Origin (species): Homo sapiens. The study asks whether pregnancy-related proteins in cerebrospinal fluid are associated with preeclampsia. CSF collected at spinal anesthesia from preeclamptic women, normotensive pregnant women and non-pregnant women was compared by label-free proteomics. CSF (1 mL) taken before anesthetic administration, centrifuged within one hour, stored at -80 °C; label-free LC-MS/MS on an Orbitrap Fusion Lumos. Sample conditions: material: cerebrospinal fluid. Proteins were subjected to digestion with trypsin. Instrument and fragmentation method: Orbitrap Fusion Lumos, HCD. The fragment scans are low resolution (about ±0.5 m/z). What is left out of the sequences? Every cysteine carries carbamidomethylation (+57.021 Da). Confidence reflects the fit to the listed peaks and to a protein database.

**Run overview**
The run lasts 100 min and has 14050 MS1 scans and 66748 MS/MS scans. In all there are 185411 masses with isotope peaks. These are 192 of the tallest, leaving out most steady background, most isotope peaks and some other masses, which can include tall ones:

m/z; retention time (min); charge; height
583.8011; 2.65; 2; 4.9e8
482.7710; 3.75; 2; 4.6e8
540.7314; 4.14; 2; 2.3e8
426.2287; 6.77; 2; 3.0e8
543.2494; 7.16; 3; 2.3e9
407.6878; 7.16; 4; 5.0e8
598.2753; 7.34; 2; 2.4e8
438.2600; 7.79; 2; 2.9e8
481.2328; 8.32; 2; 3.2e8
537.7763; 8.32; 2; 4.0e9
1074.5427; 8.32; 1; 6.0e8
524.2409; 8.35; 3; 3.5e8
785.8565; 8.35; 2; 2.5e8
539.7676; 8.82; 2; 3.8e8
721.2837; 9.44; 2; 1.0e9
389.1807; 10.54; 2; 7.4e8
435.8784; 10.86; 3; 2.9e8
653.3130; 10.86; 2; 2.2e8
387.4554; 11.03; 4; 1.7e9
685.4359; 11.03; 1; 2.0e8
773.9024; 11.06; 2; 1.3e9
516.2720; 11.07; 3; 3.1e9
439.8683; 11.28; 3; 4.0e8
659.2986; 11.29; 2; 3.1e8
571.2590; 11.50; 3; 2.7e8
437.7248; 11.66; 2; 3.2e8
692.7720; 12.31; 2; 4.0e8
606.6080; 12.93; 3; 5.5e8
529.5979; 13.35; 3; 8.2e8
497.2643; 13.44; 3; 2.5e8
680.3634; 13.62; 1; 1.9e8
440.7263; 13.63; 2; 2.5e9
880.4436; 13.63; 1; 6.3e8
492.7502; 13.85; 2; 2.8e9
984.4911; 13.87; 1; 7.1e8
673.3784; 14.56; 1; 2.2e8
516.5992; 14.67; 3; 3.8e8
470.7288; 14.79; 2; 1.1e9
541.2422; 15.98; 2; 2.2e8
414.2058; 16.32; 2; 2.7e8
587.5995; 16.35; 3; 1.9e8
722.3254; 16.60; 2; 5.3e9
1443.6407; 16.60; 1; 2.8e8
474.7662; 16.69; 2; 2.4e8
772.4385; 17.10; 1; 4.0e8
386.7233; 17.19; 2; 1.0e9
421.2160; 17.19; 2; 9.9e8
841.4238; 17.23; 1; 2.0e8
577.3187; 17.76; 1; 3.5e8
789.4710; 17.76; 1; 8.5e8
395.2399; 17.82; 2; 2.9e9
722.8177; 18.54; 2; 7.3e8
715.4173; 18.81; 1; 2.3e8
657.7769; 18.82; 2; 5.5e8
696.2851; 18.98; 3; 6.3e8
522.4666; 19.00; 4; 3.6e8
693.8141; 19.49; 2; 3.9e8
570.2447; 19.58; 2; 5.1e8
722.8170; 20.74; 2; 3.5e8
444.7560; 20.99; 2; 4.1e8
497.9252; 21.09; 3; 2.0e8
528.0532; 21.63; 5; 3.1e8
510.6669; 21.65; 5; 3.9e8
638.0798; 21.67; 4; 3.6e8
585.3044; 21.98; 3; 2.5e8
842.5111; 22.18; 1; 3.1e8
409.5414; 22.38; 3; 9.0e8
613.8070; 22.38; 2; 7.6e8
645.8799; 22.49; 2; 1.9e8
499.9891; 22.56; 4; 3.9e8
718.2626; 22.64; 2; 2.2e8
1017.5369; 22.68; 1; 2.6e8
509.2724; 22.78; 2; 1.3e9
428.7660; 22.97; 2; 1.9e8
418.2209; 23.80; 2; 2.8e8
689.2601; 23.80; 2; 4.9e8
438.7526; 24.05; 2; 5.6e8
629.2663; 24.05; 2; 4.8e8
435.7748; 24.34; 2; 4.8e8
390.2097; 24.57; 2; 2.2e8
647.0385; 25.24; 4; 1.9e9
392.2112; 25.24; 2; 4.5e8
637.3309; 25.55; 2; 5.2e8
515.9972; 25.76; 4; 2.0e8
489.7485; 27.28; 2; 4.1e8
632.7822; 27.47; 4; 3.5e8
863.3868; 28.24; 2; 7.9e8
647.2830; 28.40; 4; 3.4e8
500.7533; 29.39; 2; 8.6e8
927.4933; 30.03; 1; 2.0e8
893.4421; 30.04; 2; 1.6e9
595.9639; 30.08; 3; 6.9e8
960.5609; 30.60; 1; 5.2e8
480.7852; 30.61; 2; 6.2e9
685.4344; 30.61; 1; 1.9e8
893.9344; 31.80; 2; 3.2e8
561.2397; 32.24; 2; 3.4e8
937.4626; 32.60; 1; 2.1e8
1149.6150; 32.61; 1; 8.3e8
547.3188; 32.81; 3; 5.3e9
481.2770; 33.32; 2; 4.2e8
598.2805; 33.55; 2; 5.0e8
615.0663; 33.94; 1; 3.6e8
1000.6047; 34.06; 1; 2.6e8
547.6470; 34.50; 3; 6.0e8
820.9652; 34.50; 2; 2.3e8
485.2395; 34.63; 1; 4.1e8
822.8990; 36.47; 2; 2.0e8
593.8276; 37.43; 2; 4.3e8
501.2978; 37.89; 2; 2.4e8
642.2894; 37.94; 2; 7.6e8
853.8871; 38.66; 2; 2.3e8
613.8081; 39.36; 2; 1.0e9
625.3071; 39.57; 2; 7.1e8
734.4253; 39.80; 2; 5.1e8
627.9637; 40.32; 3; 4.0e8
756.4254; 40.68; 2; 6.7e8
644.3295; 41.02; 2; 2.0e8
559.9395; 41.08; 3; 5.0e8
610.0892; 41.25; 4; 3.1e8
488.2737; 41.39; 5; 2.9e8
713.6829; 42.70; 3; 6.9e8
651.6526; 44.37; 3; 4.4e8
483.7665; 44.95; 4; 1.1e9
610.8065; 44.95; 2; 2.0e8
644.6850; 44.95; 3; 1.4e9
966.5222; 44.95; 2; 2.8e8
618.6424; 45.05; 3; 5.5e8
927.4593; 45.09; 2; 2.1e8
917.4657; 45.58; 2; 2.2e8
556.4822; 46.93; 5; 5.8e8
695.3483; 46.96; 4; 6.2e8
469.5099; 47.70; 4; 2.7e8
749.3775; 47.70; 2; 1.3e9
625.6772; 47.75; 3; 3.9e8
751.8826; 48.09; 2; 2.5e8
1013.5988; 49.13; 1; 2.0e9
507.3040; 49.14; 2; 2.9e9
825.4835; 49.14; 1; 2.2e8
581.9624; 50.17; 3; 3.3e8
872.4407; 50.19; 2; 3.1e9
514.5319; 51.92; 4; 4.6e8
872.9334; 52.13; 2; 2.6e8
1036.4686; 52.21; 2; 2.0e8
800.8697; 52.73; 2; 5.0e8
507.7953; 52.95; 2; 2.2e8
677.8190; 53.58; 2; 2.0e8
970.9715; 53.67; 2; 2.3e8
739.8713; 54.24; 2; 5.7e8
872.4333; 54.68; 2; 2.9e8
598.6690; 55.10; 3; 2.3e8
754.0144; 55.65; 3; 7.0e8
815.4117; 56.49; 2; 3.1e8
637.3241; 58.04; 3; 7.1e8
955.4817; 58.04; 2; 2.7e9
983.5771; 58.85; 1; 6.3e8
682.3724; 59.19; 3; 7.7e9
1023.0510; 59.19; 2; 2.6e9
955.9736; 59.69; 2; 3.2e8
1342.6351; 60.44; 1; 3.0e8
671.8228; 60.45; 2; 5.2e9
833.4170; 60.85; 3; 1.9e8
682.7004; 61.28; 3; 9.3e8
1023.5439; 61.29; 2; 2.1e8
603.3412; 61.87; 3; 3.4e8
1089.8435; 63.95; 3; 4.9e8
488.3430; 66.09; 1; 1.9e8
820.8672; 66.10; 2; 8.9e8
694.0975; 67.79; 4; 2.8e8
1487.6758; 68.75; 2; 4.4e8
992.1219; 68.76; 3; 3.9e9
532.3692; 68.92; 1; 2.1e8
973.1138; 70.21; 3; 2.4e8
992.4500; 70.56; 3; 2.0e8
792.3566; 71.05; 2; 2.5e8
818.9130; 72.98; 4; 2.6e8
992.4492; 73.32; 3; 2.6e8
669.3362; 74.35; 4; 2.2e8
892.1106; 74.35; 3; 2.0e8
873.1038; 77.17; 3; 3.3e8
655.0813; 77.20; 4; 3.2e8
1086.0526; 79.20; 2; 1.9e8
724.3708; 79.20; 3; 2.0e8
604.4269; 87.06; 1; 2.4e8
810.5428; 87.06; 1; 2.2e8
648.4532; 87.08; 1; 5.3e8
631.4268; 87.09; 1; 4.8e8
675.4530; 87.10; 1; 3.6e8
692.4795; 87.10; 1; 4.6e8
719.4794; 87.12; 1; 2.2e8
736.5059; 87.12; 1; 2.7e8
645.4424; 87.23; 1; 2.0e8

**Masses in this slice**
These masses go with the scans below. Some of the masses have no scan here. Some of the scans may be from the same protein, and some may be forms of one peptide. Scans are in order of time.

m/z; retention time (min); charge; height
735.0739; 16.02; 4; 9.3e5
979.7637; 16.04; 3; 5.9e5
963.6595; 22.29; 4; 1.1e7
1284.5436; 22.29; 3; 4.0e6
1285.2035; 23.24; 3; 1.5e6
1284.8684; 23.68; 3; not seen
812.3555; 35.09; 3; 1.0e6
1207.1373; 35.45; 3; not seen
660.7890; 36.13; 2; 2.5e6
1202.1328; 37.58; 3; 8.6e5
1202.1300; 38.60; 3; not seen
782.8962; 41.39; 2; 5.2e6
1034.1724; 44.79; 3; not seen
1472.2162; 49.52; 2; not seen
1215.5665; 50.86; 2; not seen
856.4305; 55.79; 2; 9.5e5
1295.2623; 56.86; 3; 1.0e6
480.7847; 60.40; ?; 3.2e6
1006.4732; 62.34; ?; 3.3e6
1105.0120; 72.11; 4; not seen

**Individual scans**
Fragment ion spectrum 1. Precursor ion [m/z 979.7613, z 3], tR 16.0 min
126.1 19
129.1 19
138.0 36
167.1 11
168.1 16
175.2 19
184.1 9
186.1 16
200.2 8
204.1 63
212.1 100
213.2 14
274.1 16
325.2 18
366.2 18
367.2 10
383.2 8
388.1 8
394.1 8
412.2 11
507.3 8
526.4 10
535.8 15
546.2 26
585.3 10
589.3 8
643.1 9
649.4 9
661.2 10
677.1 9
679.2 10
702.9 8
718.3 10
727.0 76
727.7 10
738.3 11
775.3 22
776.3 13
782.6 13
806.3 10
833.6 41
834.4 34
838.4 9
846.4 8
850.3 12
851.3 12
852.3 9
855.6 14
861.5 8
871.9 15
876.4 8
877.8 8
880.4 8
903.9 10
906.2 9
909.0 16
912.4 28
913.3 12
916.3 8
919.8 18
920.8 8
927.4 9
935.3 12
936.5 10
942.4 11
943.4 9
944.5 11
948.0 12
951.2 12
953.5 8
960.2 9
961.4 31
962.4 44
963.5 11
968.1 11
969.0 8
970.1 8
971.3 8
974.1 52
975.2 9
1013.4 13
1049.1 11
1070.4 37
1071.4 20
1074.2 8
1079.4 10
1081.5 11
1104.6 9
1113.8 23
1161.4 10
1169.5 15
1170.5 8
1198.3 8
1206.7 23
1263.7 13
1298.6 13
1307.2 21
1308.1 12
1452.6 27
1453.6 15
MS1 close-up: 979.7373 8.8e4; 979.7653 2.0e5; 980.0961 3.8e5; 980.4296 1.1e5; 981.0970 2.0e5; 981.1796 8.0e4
Fragment annotation: y1+ +R 175.2, y4+ +NQE 546.2, y5+ +D 661.2, y6+ +N 775.3, y6++ 388.1, y7+ +H 912.4, y8+ +T 1013.4, y8++ 507.3, y9+ +G 1070.4, y9++ 535.8, y10+ +V 1169.5, y10++ 585.3, y11+ +E 1298.6, y13+ +PG 1452.6, y13++ 727.0, y15++ +KE 855.6, y16++ +E 919.8, y18++ +EE 1049.1, y19++ +E 1113.8, y21++ +GE 1206.7, y22++ +N 1263.7, y23++ +S 1307.2, b2+ +PN 212.1, b3+ +I 325.2, b4+ +S 412.2, y21-NH3++ 1198.3, b4-H2O+ 394.1, a2+ 184.1, a9+ 942.4, y6+ isotope 776.3, y7+ isotope 913.3, y9+ isotope 1071.4, y10+ isotope 1170.5, y13+ isotope 1453.6
Candidate sequences:
  PNISNGEEEEEKEPGEVGTHNDNQER | 0.98

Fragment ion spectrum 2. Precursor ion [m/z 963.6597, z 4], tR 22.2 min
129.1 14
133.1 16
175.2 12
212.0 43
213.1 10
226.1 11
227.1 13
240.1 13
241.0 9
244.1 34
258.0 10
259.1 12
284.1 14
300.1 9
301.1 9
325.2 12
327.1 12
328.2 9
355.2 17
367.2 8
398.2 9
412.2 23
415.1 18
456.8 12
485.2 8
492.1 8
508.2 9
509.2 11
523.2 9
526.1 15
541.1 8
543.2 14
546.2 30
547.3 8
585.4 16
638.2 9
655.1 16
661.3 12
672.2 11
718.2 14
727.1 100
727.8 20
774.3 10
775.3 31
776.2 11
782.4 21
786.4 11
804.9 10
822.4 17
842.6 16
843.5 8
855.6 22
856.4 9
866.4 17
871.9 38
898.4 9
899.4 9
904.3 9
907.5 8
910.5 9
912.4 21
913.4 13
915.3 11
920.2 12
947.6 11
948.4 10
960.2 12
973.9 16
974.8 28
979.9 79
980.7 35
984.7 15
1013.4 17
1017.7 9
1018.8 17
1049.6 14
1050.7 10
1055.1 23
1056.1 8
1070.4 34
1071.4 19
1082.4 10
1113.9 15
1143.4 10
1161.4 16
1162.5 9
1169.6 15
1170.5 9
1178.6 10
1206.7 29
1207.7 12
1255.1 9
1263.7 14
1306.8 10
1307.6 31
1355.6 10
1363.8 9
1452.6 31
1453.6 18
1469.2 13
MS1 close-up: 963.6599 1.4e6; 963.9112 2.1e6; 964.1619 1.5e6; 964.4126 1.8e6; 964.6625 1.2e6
Compared with scan 1, the neutral mass is about 914.35 Da heavier. Recurring here: that scan's y8+, y9+, y10++, y13+, y13++, y15++, y21++ and y22++.
Fragment annotation: y1+ +R 175.2, y4+ +NQE 546.2, y5+ +D 661.3, y6+ +N 775.3, y7+ +H 912.4, y7++ 456.8, y8+ +T 1013.4, y9+ +G 1070.4, y10++ +V 585.4, y12+ +GE 1355.6, y13+ +P 1452.6, y13++ 727.1, y15++ +KE 855.6, y17++ +EE 984.7, y21++ 1206.7, y22++ +N 1263.7, y23+++ +S 871.9, y24++ +I 1363.8, y26++ +PN 1469.2, y26+++ 979.9, b2+ +DQ 244.1, b3+ +G 301.1, b4+ +N 415.1, b5+ +Q 543.2, b6+ +E 672.2, b8+ +QD 915.3, b5-NH3+ 526.1, b6-NH3+ 655.1, y4+ isotope 547.3, y6+ isotope 776.2, y7+ isotope 913.4, y9+ isotope 1071.4, y13+ isotope 1453.6
Candidate sequences:
  DQGNQEQDPNISNGEEEEEKEPGEVGTHNDNQER | 0.99

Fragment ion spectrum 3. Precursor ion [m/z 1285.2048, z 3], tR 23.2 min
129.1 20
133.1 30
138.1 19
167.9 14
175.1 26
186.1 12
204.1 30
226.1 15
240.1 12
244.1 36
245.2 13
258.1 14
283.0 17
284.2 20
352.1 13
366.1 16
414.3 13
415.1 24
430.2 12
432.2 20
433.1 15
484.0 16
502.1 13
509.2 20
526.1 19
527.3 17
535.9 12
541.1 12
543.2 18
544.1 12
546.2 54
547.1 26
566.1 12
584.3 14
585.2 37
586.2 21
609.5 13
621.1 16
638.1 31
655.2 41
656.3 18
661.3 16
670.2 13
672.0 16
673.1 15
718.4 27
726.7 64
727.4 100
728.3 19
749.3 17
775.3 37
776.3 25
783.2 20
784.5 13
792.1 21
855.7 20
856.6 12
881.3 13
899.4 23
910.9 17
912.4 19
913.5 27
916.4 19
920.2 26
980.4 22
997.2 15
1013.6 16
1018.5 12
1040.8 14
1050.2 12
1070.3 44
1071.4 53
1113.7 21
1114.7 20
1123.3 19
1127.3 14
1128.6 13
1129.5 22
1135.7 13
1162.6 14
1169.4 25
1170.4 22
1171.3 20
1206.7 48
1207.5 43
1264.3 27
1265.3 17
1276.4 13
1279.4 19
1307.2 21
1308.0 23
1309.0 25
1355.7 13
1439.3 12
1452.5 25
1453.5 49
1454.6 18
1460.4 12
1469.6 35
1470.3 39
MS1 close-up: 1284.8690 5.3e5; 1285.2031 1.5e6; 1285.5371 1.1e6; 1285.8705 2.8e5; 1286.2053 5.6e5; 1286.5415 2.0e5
Against scan 2, the neutral mass is about 1.98 Da heavier. The peaks in common include that scan's y5+, y6+, y7+, y9+, y10++, y13+, y21++ and y26++.
Fragment annotation: y1+ +R 175.1, y3+ +QE 432.2, y4+ +N 546.2, y5+ +D 661.3, y6+ +N 775.3, y7+ +H 912.4, y9+ +GT 1070.3, y9++ 535.9, y10+ +V 1169.4, y10++ 585.2, y13+ +PGE 1452.5, y19++ 1113.7, y21++ +GE 1206.7, y22++ +N(deam) 1264.3, y23++ +S 1308.0, y26++ +PNI 1469.6, b2+ +DQ 244.1, b8+ 916.4, b10+ +PN 1127.3, b5-H2O+ 526.1, b6-H2O+ 655.2, b7-H2O+ 783.2, parent-H2O+++ 1279.4, y4+ isotope 547.1, b6-H2O+ isotope 656.3, y10+ isotope 1170.4
Candidate sequences:
  DQGNQ(deam)EQDPNISN(deam)GEEEEEKEPGEVGTHNDNQER | 0.55
  DQGNQEQ(deam)DPNISNGEEEEEKEPGEVGTHNDNQER selected as M+1 | 0.10
  DQGN(deam)QEQDPNISN(deam)GEEEEEKEPGEVGTHNDNQER | 0.05
  DQGNQEQDPNISN(deam)GEEEEEKEPGEVGTHNDNQER selected as M+1 | 0.05

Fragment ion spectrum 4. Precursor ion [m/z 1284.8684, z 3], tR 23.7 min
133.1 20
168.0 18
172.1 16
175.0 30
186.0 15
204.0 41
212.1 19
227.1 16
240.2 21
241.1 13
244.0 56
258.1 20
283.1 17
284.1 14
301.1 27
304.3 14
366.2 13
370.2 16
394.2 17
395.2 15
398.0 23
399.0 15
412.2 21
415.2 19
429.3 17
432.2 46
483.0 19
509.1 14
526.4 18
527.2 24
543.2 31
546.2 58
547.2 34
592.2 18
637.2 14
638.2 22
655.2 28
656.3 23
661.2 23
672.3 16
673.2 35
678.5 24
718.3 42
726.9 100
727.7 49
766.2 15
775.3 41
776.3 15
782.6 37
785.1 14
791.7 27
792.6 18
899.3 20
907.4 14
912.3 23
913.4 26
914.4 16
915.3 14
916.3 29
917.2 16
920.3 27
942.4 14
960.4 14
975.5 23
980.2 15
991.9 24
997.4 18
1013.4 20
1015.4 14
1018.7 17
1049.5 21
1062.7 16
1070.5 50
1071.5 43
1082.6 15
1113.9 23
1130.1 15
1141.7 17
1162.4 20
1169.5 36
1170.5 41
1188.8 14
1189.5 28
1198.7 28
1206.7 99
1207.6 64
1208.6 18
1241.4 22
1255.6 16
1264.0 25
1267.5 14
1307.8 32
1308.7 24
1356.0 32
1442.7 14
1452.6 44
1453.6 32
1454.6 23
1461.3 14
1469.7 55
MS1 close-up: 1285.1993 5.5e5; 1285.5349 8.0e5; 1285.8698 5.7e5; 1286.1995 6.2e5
Compared with scan 2, the neutral mass is about 0.97 Da heavier. Shared peaks include that scan's y6+, y7+, y8+, y9+, y13+, y13++, y21++ and y22++.
Fragment annotation: y1+ +R 175.0, y2+ +E 304.3, y3+ +Q 432.2, y4+ +N 546.2, y5+ +D 661.2, y6+ +N 775.3, y7+ +H 912.3, y8+ +T 1013.4, y9+ +G 1070.5, y10+ +V 1169.5, y12++ +GE 678.5, y13+ +P 1452.6, y13++ 726.9, y21++ 1206.7, y22++ +N(deam) 1264.0, y23++ +S 1307.8, y26++ +PNI 1469.7, b2+ +DQ 244.0, b3+ +G 301.1, b4+ +N 415.2, b5+ +Q 543.2, b2-NH3+ 227.1, b6-NH3+ 655.2, y6+ isotope 776.3, y9+ isotope 1071.5, y13+ isotope 1453.6
Candidate sequences:
  DQGNQEQDPNISN(deam)GEEEEEKEPGEVGTHNDNQER | 0.80

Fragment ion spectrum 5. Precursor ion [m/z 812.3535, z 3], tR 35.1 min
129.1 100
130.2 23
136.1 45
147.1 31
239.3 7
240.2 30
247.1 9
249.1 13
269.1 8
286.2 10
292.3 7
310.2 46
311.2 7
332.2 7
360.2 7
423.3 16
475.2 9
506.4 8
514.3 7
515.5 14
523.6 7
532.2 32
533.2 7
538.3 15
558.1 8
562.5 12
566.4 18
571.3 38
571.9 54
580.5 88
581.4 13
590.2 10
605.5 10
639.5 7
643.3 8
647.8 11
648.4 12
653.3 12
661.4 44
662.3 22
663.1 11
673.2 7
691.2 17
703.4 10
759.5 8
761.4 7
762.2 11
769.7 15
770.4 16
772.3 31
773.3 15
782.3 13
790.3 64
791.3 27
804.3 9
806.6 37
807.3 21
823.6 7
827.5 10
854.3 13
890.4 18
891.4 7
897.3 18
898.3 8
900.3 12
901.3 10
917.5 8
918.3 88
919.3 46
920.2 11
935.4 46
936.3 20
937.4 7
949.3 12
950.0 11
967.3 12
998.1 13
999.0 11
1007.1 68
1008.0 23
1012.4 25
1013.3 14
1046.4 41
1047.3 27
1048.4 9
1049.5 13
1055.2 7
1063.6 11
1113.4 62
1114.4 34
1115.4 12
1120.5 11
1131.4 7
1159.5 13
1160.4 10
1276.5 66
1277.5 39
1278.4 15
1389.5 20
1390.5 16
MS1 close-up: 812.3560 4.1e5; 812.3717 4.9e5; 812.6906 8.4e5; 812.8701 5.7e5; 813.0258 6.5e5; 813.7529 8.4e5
Fragment annotation: y1+ +K 147.1, y2+ +Y 310.2, y3+ +I 423.3, y4+ +D 538.3, y5+ +D 653.3, y6+ +E 782.3, y7+ +D 897.3, y8+ +D 1012.4, y9+ +T 1113.4, y10+ +Y 1276.5, y11+ +L 1389.5, y12++ +K 759.5, y13++ +Q 823.6, b2+ +ER 286.2, b4+ +MD 532.2, b6+ +EE 790.3, b7+ +Q 918.3, b8+ +K 1046.4, b8++ 523.6, b9+ +L 1159.5, b9++ 580.5, b13++ 827.5, b15++ +ED 949.3, b16++ +D 1007.1, b17++ +I 1063.6, y1-H2O+ 129.1, y2-H2O+ 292.3, b2-NH3+ 269.1, b5-H2O+ 643.3, b7-H2O+ 900.3, b9-H2O++ 571.3, b16-H2O++ 998.1, b12++ or y18+++ 769.7, parent-H2O+++ 806.6, imm Y 136.1, b4+ isotope 533.2, b6+ isotope 791.3, y7+ isotope 898.3, b7+ isotope 919.3, y8+ isotope 1013.3, b8+ isotope 1047.3, y9+ isotope 1114.4, b9+ isotope 1160.4, y10+ isotope 1277.5, y11+ isotope 1390.5
Candidate sequences:
  ERMDEEQKLYTDDEDDIYK | 0.99

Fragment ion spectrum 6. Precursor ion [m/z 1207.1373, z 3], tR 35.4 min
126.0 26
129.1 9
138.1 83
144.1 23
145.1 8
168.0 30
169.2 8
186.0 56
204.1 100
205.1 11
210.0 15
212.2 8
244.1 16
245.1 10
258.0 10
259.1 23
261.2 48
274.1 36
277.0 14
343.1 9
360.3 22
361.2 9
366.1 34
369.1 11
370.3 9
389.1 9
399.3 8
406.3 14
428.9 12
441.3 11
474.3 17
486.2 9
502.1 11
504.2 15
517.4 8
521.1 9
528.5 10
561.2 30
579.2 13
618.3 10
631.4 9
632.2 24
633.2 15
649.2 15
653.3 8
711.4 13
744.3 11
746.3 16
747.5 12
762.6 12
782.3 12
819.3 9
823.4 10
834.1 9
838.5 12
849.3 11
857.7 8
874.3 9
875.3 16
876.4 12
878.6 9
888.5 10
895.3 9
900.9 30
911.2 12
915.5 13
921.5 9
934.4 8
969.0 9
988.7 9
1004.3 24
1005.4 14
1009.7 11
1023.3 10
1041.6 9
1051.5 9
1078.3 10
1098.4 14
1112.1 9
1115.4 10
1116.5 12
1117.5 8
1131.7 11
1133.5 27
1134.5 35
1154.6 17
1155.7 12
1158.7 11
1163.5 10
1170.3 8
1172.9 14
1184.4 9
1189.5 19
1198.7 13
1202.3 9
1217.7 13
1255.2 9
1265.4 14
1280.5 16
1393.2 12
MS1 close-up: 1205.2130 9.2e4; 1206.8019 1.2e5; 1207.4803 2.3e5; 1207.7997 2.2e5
Fragment annotation: y2+ +NK 261.2, y3+ +V 360.3, y4+ +N 474.3, y5+ +S 561.2, y6+ +A 632.2, y7+ +N 746.3, y8+ +E 875.3, y9+ +E 1004.3, y10+ +E 1133.5, b5+ 649.2, b7+ +FD 911.2, y3-NH3+ 343.1, b2-H2O+ 258.0, b2-NH3+ 259.1, b4-H2O+ 502.1, b9-H2O+ or b18++ 1078.3, y8+ isotope 876.4, y9+ isotope 1005.4
Candidate sequences:
  M(ox)QEDEFDQGNQEQEDNSNAEMEEENASNVNK selected as M+1 | 0.60
  M(ox)QEDEFDQGNQEQEDNSNAEMEEEN(deam)ASNVNK | 0.10

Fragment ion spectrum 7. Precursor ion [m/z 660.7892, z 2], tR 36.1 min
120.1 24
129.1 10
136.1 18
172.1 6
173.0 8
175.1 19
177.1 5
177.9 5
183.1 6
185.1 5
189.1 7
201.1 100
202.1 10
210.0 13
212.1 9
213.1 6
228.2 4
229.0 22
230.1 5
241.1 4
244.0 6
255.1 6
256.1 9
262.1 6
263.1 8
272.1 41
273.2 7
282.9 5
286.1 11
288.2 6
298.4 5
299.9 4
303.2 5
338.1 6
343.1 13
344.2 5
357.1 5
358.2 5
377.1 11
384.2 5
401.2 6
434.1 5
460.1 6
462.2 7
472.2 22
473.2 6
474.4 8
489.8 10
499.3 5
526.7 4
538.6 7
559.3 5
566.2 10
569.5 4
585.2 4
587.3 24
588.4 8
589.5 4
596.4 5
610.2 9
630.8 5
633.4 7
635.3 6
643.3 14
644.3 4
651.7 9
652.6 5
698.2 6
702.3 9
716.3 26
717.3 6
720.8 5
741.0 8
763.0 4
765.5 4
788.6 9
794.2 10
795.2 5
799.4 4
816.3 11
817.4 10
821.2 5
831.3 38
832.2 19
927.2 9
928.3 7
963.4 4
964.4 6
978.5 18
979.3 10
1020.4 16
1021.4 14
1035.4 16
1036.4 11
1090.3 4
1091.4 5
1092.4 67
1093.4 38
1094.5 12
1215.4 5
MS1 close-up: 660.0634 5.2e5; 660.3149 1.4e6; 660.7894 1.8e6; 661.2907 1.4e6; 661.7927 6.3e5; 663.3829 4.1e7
Fragment annotation: y1+ +R 175.1, y2+ +P 272.1, y3+ +E 401.2, y5+ +DA 587.3, y6+ +E 716.3, y7+ +D 831.3, y8+ +F 978.5, y8++ 489.8, y9+ +G 1035.4, y10+ +G 1092.4, b2+ +DL 229.0, b3+ +G 286.1, b4+ +G 343.1, y2-NH3+ 255.1, y3-NH3+ 384.2, y6-H2O+ 698.2, b2-NH3+ 212.1, a2+ 201.1, a5+ 462.2, y4+ or b5-H2O+ 472.2, parent-H2O++ 651.7, imm F 120.1, y5+ isotope 588.4, y6+ isotope 717.3, y7+ isotope 832.2, y8+ isotope 979.3, y9+ isotope 1036.4, y10+ isotope 1093.4
Candidate sequences:
  DLGGFDEDAEPR | 0.99

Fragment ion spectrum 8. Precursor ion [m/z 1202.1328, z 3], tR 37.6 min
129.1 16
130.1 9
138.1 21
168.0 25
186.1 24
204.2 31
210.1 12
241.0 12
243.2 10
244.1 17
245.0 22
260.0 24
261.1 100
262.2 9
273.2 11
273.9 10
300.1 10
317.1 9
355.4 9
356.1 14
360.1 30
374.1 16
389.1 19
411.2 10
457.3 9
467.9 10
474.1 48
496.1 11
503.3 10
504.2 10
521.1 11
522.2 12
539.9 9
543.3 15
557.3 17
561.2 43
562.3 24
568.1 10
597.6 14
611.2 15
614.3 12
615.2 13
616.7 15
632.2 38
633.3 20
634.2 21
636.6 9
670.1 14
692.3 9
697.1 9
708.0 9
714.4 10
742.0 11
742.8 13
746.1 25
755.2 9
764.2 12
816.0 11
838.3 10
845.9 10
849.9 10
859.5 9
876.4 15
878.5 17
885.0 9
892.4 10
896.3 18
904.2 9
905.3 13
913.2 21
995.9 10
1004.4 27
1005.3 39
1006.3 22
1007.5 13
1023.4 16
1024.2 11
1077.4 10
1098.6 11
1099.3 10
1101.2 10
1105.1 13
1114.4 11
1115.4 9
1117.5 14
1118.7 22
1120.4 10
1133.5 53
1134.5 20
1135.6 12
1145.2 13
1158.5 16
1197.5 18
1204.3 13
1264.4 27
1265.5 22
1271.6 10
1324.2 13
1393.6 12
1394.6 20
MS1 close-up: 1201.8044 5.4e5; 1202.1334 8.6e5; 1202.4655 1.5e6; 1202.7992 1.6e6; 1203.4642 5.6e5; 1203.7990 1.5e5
Fragment annotation: y2+ +NK 261.1, y3+ +V 360.1, y4+ +N 474.1, y5+ +S 561.2, y6+ +A 632.2, y8+ +EN(deam) 876.4, y9+ +E 1005.3, y10+ +E 1134.5, y11+ +M 1265.5, y12+ +E 1394.6, y19++ 1077.4, b2+ +MQ 260.0, b3+ +E 389.1, b8+ 1023.4, y5-H2O+ 543.3, y6-H2O+ 614.3, b5-H2O+ or y6-NH3+ 615.2, y6+ isotope 633.3, b8+ isotope 1024.2, y10+ isotope 1135.6
Candidate sequences:
  MQEDEFDQGNQEQEDNSNAEMEEEN(deam)ASNVNK selected as M+1 | 0.40
  MQEDEFDQGNQ(deam)EQEDNSNAEMEEENASNVNK selected as M+1 | 0.05

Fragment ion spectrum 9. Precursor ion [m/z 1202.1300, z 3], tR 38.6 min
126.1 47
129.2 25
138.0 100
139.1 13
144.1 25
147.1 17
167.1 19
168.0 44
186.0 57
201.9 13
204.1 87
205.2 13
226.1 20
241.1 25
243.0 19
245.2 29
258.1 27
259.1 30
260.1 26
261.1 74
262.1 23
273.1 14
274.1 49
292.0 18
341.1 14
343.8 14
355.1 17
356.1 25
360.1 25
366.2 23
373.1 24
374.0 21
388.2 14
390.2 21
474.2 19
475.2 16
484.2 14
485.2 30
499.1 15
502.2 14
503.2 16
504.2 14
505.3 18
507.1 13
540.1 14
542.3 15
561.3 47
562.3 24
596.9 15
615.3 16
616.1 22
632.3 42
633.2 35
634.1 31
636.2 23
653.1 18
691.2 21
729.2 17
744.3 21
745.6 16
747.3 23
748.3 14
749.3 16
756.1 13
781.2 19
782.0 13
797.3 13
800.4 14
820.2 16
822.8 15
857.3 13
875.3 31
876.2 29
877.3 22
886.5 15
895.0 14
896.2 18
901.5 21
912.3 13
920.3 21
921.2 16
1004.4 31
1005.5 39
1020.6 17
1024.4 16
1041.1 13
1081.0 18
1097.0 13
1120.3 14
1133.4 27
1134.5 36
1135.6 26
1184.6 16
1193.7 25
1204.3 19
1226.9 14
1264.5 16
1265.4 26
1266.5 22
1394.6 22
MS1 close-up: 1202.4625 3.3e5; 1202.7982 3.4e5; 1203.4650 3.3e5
Fragment annotation: y1+ +K 147.1, y3+ +VN 360.1, y4+ +N 474.2, y5+ +S 561.3, y6+ +A 632.3, y7+ +N(deam) 747.3, y9+ +EE 1005.5, y10+ +E 1134.5, y11+ +M 1265.4, y12+ +E 1394.6, b3+ +MQ(deam)E 390.2, b6+ +DEF 781.2, b7+ +D 896.2, b8+ +Q 1024.4, y6-NH3+ 615.3, b3-NH3+ 373.1, b5-H2O+ 616.1, y2+ or b2+ 261.1, y5+ isotope 562.3, y10+ isotope 1135.6, y11+ isotope 1266.5
Candidate sequences:
  MQ(deam)EDEFDQGNQEQEDNSNAEMEEEN(deam)ASNVNK | 0.25
  MQEDEFDQ(deam)GNQEQEDNSNAEMEEEN(deam)ASNVNK | 0.20
  MQ(deam)EDEFDQGNQEQEDNSNAEMEEENASNVN(deam)K | 0.05
  MQEDEFDQGNQEQEDN(deam)SNAEMEEEN(deam)ASNVNK | 0.05
The site of the modification is ambiguous.

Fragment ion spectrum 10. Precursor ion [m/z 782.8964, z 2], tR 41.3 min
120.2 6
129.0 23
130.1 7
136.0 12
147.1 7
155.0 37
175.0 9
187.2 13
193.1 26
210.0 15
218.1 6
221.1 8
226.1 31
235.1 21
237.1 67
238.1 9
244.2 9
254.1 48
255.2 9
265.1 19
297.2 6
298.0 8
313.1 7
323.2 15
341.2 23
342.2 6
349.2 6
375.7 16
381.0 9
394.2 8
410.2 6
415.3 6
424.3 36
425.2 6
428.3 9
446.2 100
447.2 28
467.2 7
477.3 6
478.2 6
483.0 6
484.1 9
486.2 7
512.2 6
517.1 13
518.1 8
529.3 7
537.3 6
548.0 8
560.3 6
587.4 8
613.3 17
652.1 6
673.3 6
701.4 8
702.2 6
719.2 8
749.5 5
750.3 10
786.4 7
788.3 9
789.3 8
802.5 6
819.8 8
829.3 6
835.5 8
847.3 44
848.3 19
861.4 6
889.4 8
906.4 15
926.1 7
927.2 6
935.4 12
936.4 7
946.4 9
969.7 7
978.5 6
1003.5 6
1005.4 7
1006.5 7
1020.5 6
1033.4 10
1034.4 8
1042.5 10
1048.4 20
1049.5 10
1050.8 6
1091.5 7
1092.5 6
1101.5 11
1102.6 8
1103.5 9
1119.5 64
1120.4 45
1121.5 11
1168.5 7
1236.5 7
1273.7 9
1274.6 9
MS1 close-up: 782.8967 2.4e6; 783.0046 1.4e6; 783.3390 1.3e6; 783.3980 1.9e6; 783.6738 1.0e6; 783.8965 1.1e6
Fragment annotation: y2+ +SS 193.1, y4+ +GV 349.2, y5+ +P 446.2, y6+ +A 517.1, y12+ 1236.5, b6+ 673.3, b7+ +D 788.3, b8+ +F 935.4, b9+ +L 1048.4, b10+ +A 1119.5, b12+ +PG 1273.7, y2-H2O+ 175.0, b10-H2O+ 1101.5, a10+ 1091.5, imm F 120.2, y5+ isotope 447.2, b8+ isotope 936.4, b9+ isotope 1049.5, b10-H2O+ isotope 1102.6, b10+ isotope 1120.4
Candidate sequences:
  KLSENTDFLAPGVSS | 0.99

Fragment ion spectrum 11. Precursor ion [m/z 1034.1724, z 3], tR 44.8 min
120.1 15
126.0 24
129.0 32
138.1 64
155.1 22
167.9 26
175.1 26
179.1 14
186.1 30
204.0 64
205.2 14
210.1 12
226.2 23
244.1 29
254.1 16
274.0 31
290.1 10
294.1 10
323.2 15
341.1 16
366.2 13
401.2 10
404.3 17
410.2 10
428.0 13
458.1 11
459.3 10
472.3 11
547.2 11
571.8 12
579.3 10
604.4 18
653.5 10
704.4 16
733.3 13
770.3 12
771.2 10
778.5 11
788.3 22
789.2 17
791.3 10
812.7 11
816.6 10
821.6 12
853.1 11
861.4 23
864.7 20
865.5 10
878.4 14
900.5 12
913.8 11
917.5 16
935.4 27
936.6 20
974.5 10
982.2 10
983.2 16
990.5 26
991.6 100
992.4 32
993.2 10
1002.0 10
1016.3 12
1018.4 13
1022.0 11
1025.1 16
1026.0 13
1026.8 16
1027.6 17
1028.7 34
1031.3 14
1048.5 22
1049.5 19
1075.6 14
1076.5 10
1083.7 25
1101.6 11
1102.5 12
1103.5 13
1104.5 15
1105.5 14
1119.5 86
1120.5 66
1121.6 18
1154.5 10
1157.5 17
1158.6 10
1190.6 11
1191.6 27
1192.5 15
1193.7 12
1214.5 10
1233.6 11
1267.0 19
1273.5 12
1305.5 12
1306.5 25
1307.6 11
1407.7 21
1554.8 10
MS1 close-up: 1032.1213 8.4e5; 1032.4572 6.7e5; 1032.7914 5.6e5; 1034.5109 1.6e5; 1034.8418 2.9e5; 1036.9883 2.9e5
Relative to scan 10, the neutral mass is about 1535.72 Da heavier. Shared peaks include that scan's b7+, b8+, b9+ and b10+.
Fragment annotation: y1+ +R 175.1, y3+ +TK 404.3, y5+ +SI 604.4, y6+ +E 733.3, y7+ +Q 861.4, y8+ +Q(deam) 990.5, y9+ +N 1104.5, y10+ +S 1191.6, y11+ +D 1306.5, y12+ +T 1407.7, y12++ 704.4, y13+ +F 1554.8, y14++ +S 821.6, y18++ 991.6, y20++ +LA 1083.7, y22++ +DF 1214.5, b7+ 788.3, b8+ +F 935.4, b9+ +L 1048.5, b10+ +A 1119.5, b7-H2O+ 770.3, b10-NH3+ 1102.5, imm F 120.1, b8+ isotope 936.6, y10+ isotope 1192.5, y11+ isotope 1307.6
Candidate sequences:
  KLSENTDFLAPGVSSFTDSNQ(deam)QESITKR | 0.90
  KLSENTDFLAPGVSSFTDSNQQ(deam)ESITKR | 0.05
The site of the modification is ambiguous.

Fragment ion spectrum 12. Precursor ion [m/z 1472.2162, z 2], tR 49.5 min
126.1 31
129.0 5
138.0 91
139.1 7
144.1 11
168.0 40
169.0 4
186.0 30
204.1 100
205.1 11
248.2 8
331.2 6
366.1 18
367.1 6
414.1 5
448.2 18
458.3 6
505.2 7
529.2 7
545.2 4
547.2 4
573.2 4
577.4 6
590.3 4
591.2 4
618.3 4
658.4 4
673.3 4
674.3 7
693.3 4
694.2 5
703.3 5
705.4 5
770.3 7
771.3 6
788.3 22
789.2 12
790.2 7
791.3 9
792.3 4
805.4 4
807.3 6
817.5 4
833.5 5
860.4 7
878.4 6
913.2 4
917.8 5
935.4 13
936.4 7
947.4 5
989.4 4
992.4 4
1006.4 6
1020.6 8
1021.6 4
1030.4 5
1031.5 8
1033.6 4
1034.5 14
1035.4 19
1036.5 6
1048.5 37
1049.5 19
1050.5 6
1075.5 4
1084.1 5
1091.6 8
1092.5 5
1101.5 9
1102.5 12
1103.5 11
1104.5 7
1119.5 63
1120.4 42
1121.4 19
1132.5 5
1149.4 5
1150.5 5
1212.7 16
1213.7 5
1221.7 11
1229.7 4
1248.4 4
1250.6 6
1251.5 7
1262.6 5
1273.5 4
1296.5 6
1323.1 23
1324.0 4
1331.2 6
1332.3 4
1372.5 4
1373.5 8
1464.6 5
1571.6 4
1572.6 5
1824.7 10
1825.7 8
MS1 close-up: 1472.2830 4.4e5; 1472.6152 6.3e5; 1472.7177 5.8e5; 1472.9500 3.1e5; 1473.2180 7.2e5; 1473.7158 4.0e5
Relative to scan 10, this peptide measures about 1378.64 Da heavier. Shared peaks include that scan's b6+, b7+, b8+, b9+, b10+ and b12+. Moved by the same mass: scan 10's y2+ to 1571.6 (y14+ here), y5+ to 1824.7 (y17+ here).
Fragment annotation: y2+ +TK 248.2, y4+ +SI 448.2, y5+ +E 577.4, y6+ +Q 705.4, y7+ +Q 833.5, y8+ +N 947.4, y9+ +S 1034.5, y10+ +D 1149.4, y11+ +T 1250.6, y14+ +SSF 1571.6, y17+ +PGV 1824.7, b4+ 458.3, b6+ +NT 673.3, b7+ +D 788.3, b8+ +F 935.4, b9+ +L 1048.5, b10+ +A 1119.5, b12+ +PG 1273.5, b13+ +V 1372.5, y1-H2O+ 129.0, y10-NH3+ 1132.5, b7-H2O+ 770.3, b9-H2O+ 1030.4, b9-NH3+ 1031.5, b10-H2O+ 1101.5, b10-NH3+ 1102.5, a9+ 1020.6, a10+ 1091.6, b7+ isotope 789.2, b8+ isotope 936.4, b9+ isotope 1049.5, b10-NH3+ isotope 1103.5, b10+ isotope 1120.4, y14+ isotope 1572.6, y17+ isotope 1825.7
Candidate sequences:
  KLSENTDFLAPGVSSFTDSNQQESITK | 0.99

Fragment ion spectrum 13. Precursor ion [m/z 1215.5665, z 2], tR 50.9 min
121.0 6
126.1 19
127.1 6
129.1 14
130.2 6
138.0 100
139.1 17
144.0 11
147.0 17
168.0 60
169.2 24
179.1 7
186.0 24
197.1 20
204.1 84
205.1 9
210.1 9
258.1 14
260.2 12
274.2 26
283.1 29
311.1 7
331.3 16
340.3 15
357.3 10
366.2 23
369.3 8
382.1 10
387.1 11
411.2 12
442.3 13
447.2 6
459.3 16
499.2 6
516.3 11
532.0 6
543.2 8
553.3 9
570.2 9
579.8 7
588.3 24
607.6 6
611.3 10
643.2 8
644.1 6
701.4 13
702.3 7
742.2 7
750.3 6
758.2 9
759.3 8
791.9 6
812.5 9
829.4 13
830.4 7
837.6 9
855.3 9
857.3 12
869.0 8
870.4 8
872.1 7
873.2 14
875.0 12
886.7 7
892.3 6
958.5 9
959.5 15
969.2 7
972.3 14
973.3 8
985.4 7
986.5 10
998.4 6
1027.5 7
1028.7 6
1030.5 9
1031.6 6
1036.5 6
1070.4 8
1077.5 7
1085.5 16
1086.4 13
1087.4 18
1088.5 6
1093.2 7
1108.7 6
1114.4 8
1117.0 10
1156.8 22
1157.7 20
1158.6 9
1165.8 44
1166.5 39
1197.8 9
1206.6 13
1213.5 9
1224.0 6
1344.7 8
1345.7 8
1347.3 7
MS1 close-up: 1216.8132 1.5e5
Fragment annotation: y1+ +K 147.0, y2+ +I 260.2, y3+ +A 331.3, y4+ +Q 459.3, y5+ +E 588.3, y6+ +I 701.4, y7+ +Q 829.4, y8+ +E 958.5, y9+ +E 1087.4, y11+ +QE 1344.7, y20++ 1117.0, y21++ +P 1165.8, b2+ +VP 197.1, b4+ +GQ 382.1, b8+ 742.2, b9+ +D 857.3, b10+ +D 972.3, b11+ +L 1085.5, b12+ +Q 1213.5, y1-H2O+ 129.1, y9-NH3+ 1070.4, b2-H2O+ 179.1, a5+ 411.2, y6+ isotope 702.3, y7+ isotope 830.4, b10+ isotope 973.3, b11+ isotope 1086.4, y11+ isotope 1345.7
Candidate sequences:
  VPGQGSSEDDLQEEEQIEQAIK selected as M+1 | 0.85

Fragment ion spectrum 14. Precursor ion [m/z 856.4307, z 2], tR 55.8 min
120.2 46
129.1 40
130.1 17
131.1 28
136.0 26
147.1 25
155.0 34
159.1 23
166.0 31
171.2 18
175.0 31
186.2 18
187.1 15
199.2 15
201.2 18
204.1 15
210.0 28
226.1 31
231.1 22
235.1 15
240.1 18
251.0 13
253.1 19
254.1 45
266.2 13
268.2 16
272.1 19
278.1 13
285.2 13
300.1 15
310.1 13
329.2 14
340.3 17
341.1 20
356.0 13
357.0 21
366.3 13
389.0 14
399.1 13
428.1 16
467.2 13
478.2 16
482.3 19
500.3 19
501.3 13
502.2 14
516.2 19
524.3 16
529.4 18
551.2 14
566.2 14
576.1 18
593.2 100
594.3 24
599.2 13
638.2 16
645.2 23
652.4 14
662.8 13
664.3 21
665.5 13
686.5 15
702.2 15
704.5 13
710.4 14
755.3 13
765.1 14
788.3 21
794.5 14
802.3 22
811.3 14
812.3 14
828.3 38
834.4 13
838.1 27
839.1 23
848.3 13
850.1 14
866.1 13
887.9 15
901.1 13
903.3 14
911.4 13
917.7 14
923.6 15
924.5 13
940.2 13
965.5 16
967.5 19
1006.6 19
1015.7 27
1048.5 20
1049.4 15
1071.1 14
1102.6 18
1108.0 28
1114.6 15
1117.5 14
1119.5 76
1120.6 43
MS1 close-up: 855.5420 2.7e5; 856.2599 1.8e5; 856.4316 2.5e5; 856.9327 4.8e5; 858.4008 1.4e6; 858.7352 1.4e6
Against scan 10, this peptide measures about 147.07 Da heavier. Shared peaks include scan 10's b7+, b9+ and b10+. Moved by the same mass: that scan's y5+ to 593.2 (y6+ here), y6+ to 664.3 (y7+ here).
Fragment annotation: y1+ +F 166.0, y2+ +S 253.1, y6+ 593.2, y7+ +A 664.3, b3+ +KLS 329.2, b7+ 788.3, b9+ +FL 1048.5, b10+ +A 1119.5, b10-NH3+ 1102.6, imm F 120.2, y6+ isotope 594.3, b9+ isotope 1049.4, b10+ isotope 1120.6
Candidate sequences:
  KLSENTDFLAPGVSSF | 0.70

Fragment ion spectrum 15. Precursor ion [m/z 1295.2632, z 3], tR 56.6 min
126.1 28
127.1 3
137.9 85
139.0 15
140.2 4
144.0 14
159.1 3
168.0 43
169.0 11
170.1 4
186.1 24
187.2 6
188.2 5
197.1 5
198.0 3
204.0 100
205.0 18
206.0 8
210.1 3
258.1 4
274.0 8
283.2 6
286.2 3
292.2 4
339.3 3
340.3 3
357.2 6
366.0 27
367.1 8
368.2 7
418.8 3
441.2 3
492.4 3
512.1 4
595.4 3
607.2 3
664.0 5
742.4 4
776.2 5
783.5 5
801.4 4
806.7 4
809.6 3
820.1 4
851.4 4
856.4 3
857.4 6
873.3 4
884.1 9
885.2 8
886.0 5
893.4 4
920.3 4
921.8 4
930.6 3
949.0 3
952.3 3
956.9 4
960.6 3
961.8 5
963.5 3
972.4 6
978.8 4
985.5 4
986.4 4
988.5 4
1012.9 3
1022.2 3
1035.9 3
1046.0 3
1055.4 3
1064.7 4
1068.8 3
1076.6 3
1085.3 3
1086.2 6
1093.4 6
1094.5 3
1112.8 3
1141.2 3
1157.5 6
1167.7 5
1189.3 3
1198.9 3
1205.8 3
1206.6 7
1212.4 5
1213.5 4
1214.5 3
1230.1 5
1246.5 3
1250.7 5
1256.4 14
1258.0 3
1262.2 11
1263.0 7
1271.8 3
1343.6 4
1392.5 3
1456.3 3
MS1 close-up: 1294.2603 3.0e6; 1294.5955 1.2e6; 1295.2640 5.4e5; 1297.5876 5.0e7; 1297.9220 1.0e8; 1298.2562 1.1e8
Fragment annotation: y4+ 492.4, y8+ 851.4, y10+ +NQ 1093.4, y12+ +HL 1343.6, y17++ 956.9, y25++ 1456.3, b2+ +VP 197.1, b8+ 742.4, b9+ +D 857.4, b10+ +D 972.4, y10+ isotope 1094.5
Candidate sequences:
  VPGQGSSEDDLQEEEQIEQAIKEHLNQGSSQETDK selected as M+1 | 0.85

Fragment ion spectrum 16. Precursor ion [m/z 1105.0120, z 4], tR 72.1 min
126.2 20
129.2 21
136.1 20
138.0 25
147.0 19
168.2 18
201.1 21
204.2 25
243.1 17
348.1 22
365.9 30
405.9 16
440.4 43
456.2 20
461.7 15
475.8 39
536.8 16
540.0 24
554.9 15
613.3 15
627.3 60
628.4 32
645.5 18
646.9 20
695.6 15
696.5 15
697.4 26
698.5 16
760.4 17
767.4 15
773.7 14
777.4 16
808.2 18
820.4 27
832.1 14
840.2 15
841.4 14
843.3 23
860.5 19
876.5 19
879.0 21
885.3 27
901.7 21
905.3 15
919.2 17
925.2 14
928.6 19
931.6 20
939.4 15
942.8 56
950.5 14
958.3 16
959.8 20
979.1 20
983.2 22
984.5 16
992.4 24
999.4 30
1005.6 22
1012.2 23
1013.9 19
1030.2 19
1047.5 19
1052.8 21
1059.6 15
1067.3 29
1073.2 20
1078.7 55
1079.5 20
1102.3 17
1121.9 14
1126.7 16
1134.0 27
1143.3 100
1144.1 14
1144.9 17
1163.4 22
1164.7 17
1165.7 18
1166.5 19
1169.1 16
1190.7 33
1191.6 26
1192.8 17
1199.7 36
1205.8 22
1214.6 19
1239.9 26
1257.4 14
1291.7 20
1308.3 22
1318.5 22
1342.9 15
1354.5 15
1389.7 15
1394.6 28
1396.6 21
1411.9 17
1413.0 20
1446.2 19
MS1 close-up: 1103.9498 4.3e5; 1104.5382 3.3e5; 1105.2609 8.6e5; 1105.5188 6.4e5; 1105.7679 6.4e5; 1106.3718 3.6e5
Fragment annotation: y1+ +K 147.0, y6+ 645.5, y12++ 697.4, b19++ 1078.7, b20++ +E 1143.3, b21++ +L 1199.7, y2-NH3+ 201.1, y6-H2O+ 627.3, b21-H2O++ 1190.7, b2++ or y1-H2O+ 129.2, y30+++ or b20-H2O++ 1134.0, imm Y 136.1, y6-H2O+ isotope 628.4
Candidate sequences:
  KKEFEELIDSNHDGIVTAEELESYMDPMNEYNALNEAK selected as M+1 | 0.15
  KKEFEELIDSNHDGIVTAEELESYMDPMNEYN(deam)ALNEAK | 0.15

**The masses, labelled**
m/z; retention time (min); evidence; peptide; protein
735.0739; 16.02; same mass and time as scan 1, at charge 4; PNISNGEEEEEKEPGEVGTHNDNQER; SPARCL1
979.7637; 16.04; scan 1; PNISNGEEEEEKEPGEVGTHNDNQER; SPARCL1
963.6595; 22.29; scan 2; DQGNQEQDPNISNGEEEEEKEPGEVGTHNDNQER; SPARCL1
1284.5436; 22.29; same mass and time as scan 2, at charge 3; DQGNQEQDPNISNGEEEEEKEPGEVGTHNDNQER; SPARCL1
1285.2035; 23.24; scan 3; DQGNQ(deam)EQDPNISN(deam)GEEEEEKEPGEVGTHNDNQER (uncertain); SPARCL1, if the peptide is right
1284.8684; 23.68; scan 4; DQGNQEQDPNISN(deam)GEEEEEKEPGEVGTHNDNQER (uncertain); SPARCL1, if the peptide is right
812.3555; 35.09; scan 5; ERMDEEQKLYTDDEDDIYK; SCG2
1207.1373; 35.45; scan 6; M(ox)QEDEFDQGNQEQEDNSNAEMEEENASNVNK selected as M+1 (uncertain); SPARCL1, if the peptide is right
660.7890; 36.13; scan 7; DLGGFDEDAEPR; SDF4
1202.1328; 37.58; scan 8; MQEDEFDQGNQEQEDNSNAEMEEEN(deam)ASNVNK selected as M+1 (only a guess); SPARCL1, if the peptide is right
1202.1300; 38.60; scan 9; MQ(deam)EDEFDQGNQEQEDNSNAEMEEEN(deam)ASNVNK (only a guess); SPARCL1, if the peptide is right
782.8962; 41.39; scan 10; KLSENTDFLAPGVSS; SPARCL1
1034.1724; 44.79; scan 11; KLSENTDFLAPGVSSFTDSNQ(deam)QESITKR (site uncertain); SPARCL1
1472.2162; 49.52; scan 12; KLSENTDFLAPGVSSFTDSNQQESITK; SPARCL1
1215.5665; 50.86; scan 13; VPGQGSSEDDLQEEEQIEQAIK selected as M+1; SCG2
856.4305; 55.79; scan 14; KLSENTDFLAPGVSSF (uncertain); SPARCL1, if the peptide is right
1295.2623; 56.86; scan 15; VPGQGSSEDDLQEEEQIEQAIKEHLNQGSSQETDK selected as M+1; SCG2
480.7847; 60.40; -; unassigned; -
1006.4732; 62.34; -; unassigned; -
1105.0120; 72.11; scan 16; KKEFEELIDSNHDGIVTAEELESYMDPMNEYNALNEAK selected as M+1 (only a guess); SDF4, if the peptide is right

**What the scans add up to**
- Scans 1, 2, 10, 11 and 12: 5 peptides of SPARC-like protein 1 (SPARCL1, Q14515). These scans cover residues 133-160 and 187-220 of its 664 residues. Scans 3, 4, 6, 8, 9 and 14 may belong here too.
- Scans 5, 13 and 15: 3 peptides of Secretogranin-2 (SCG2, P13521). These scans cover residues 217-235 and 527-561 of its 617 residues.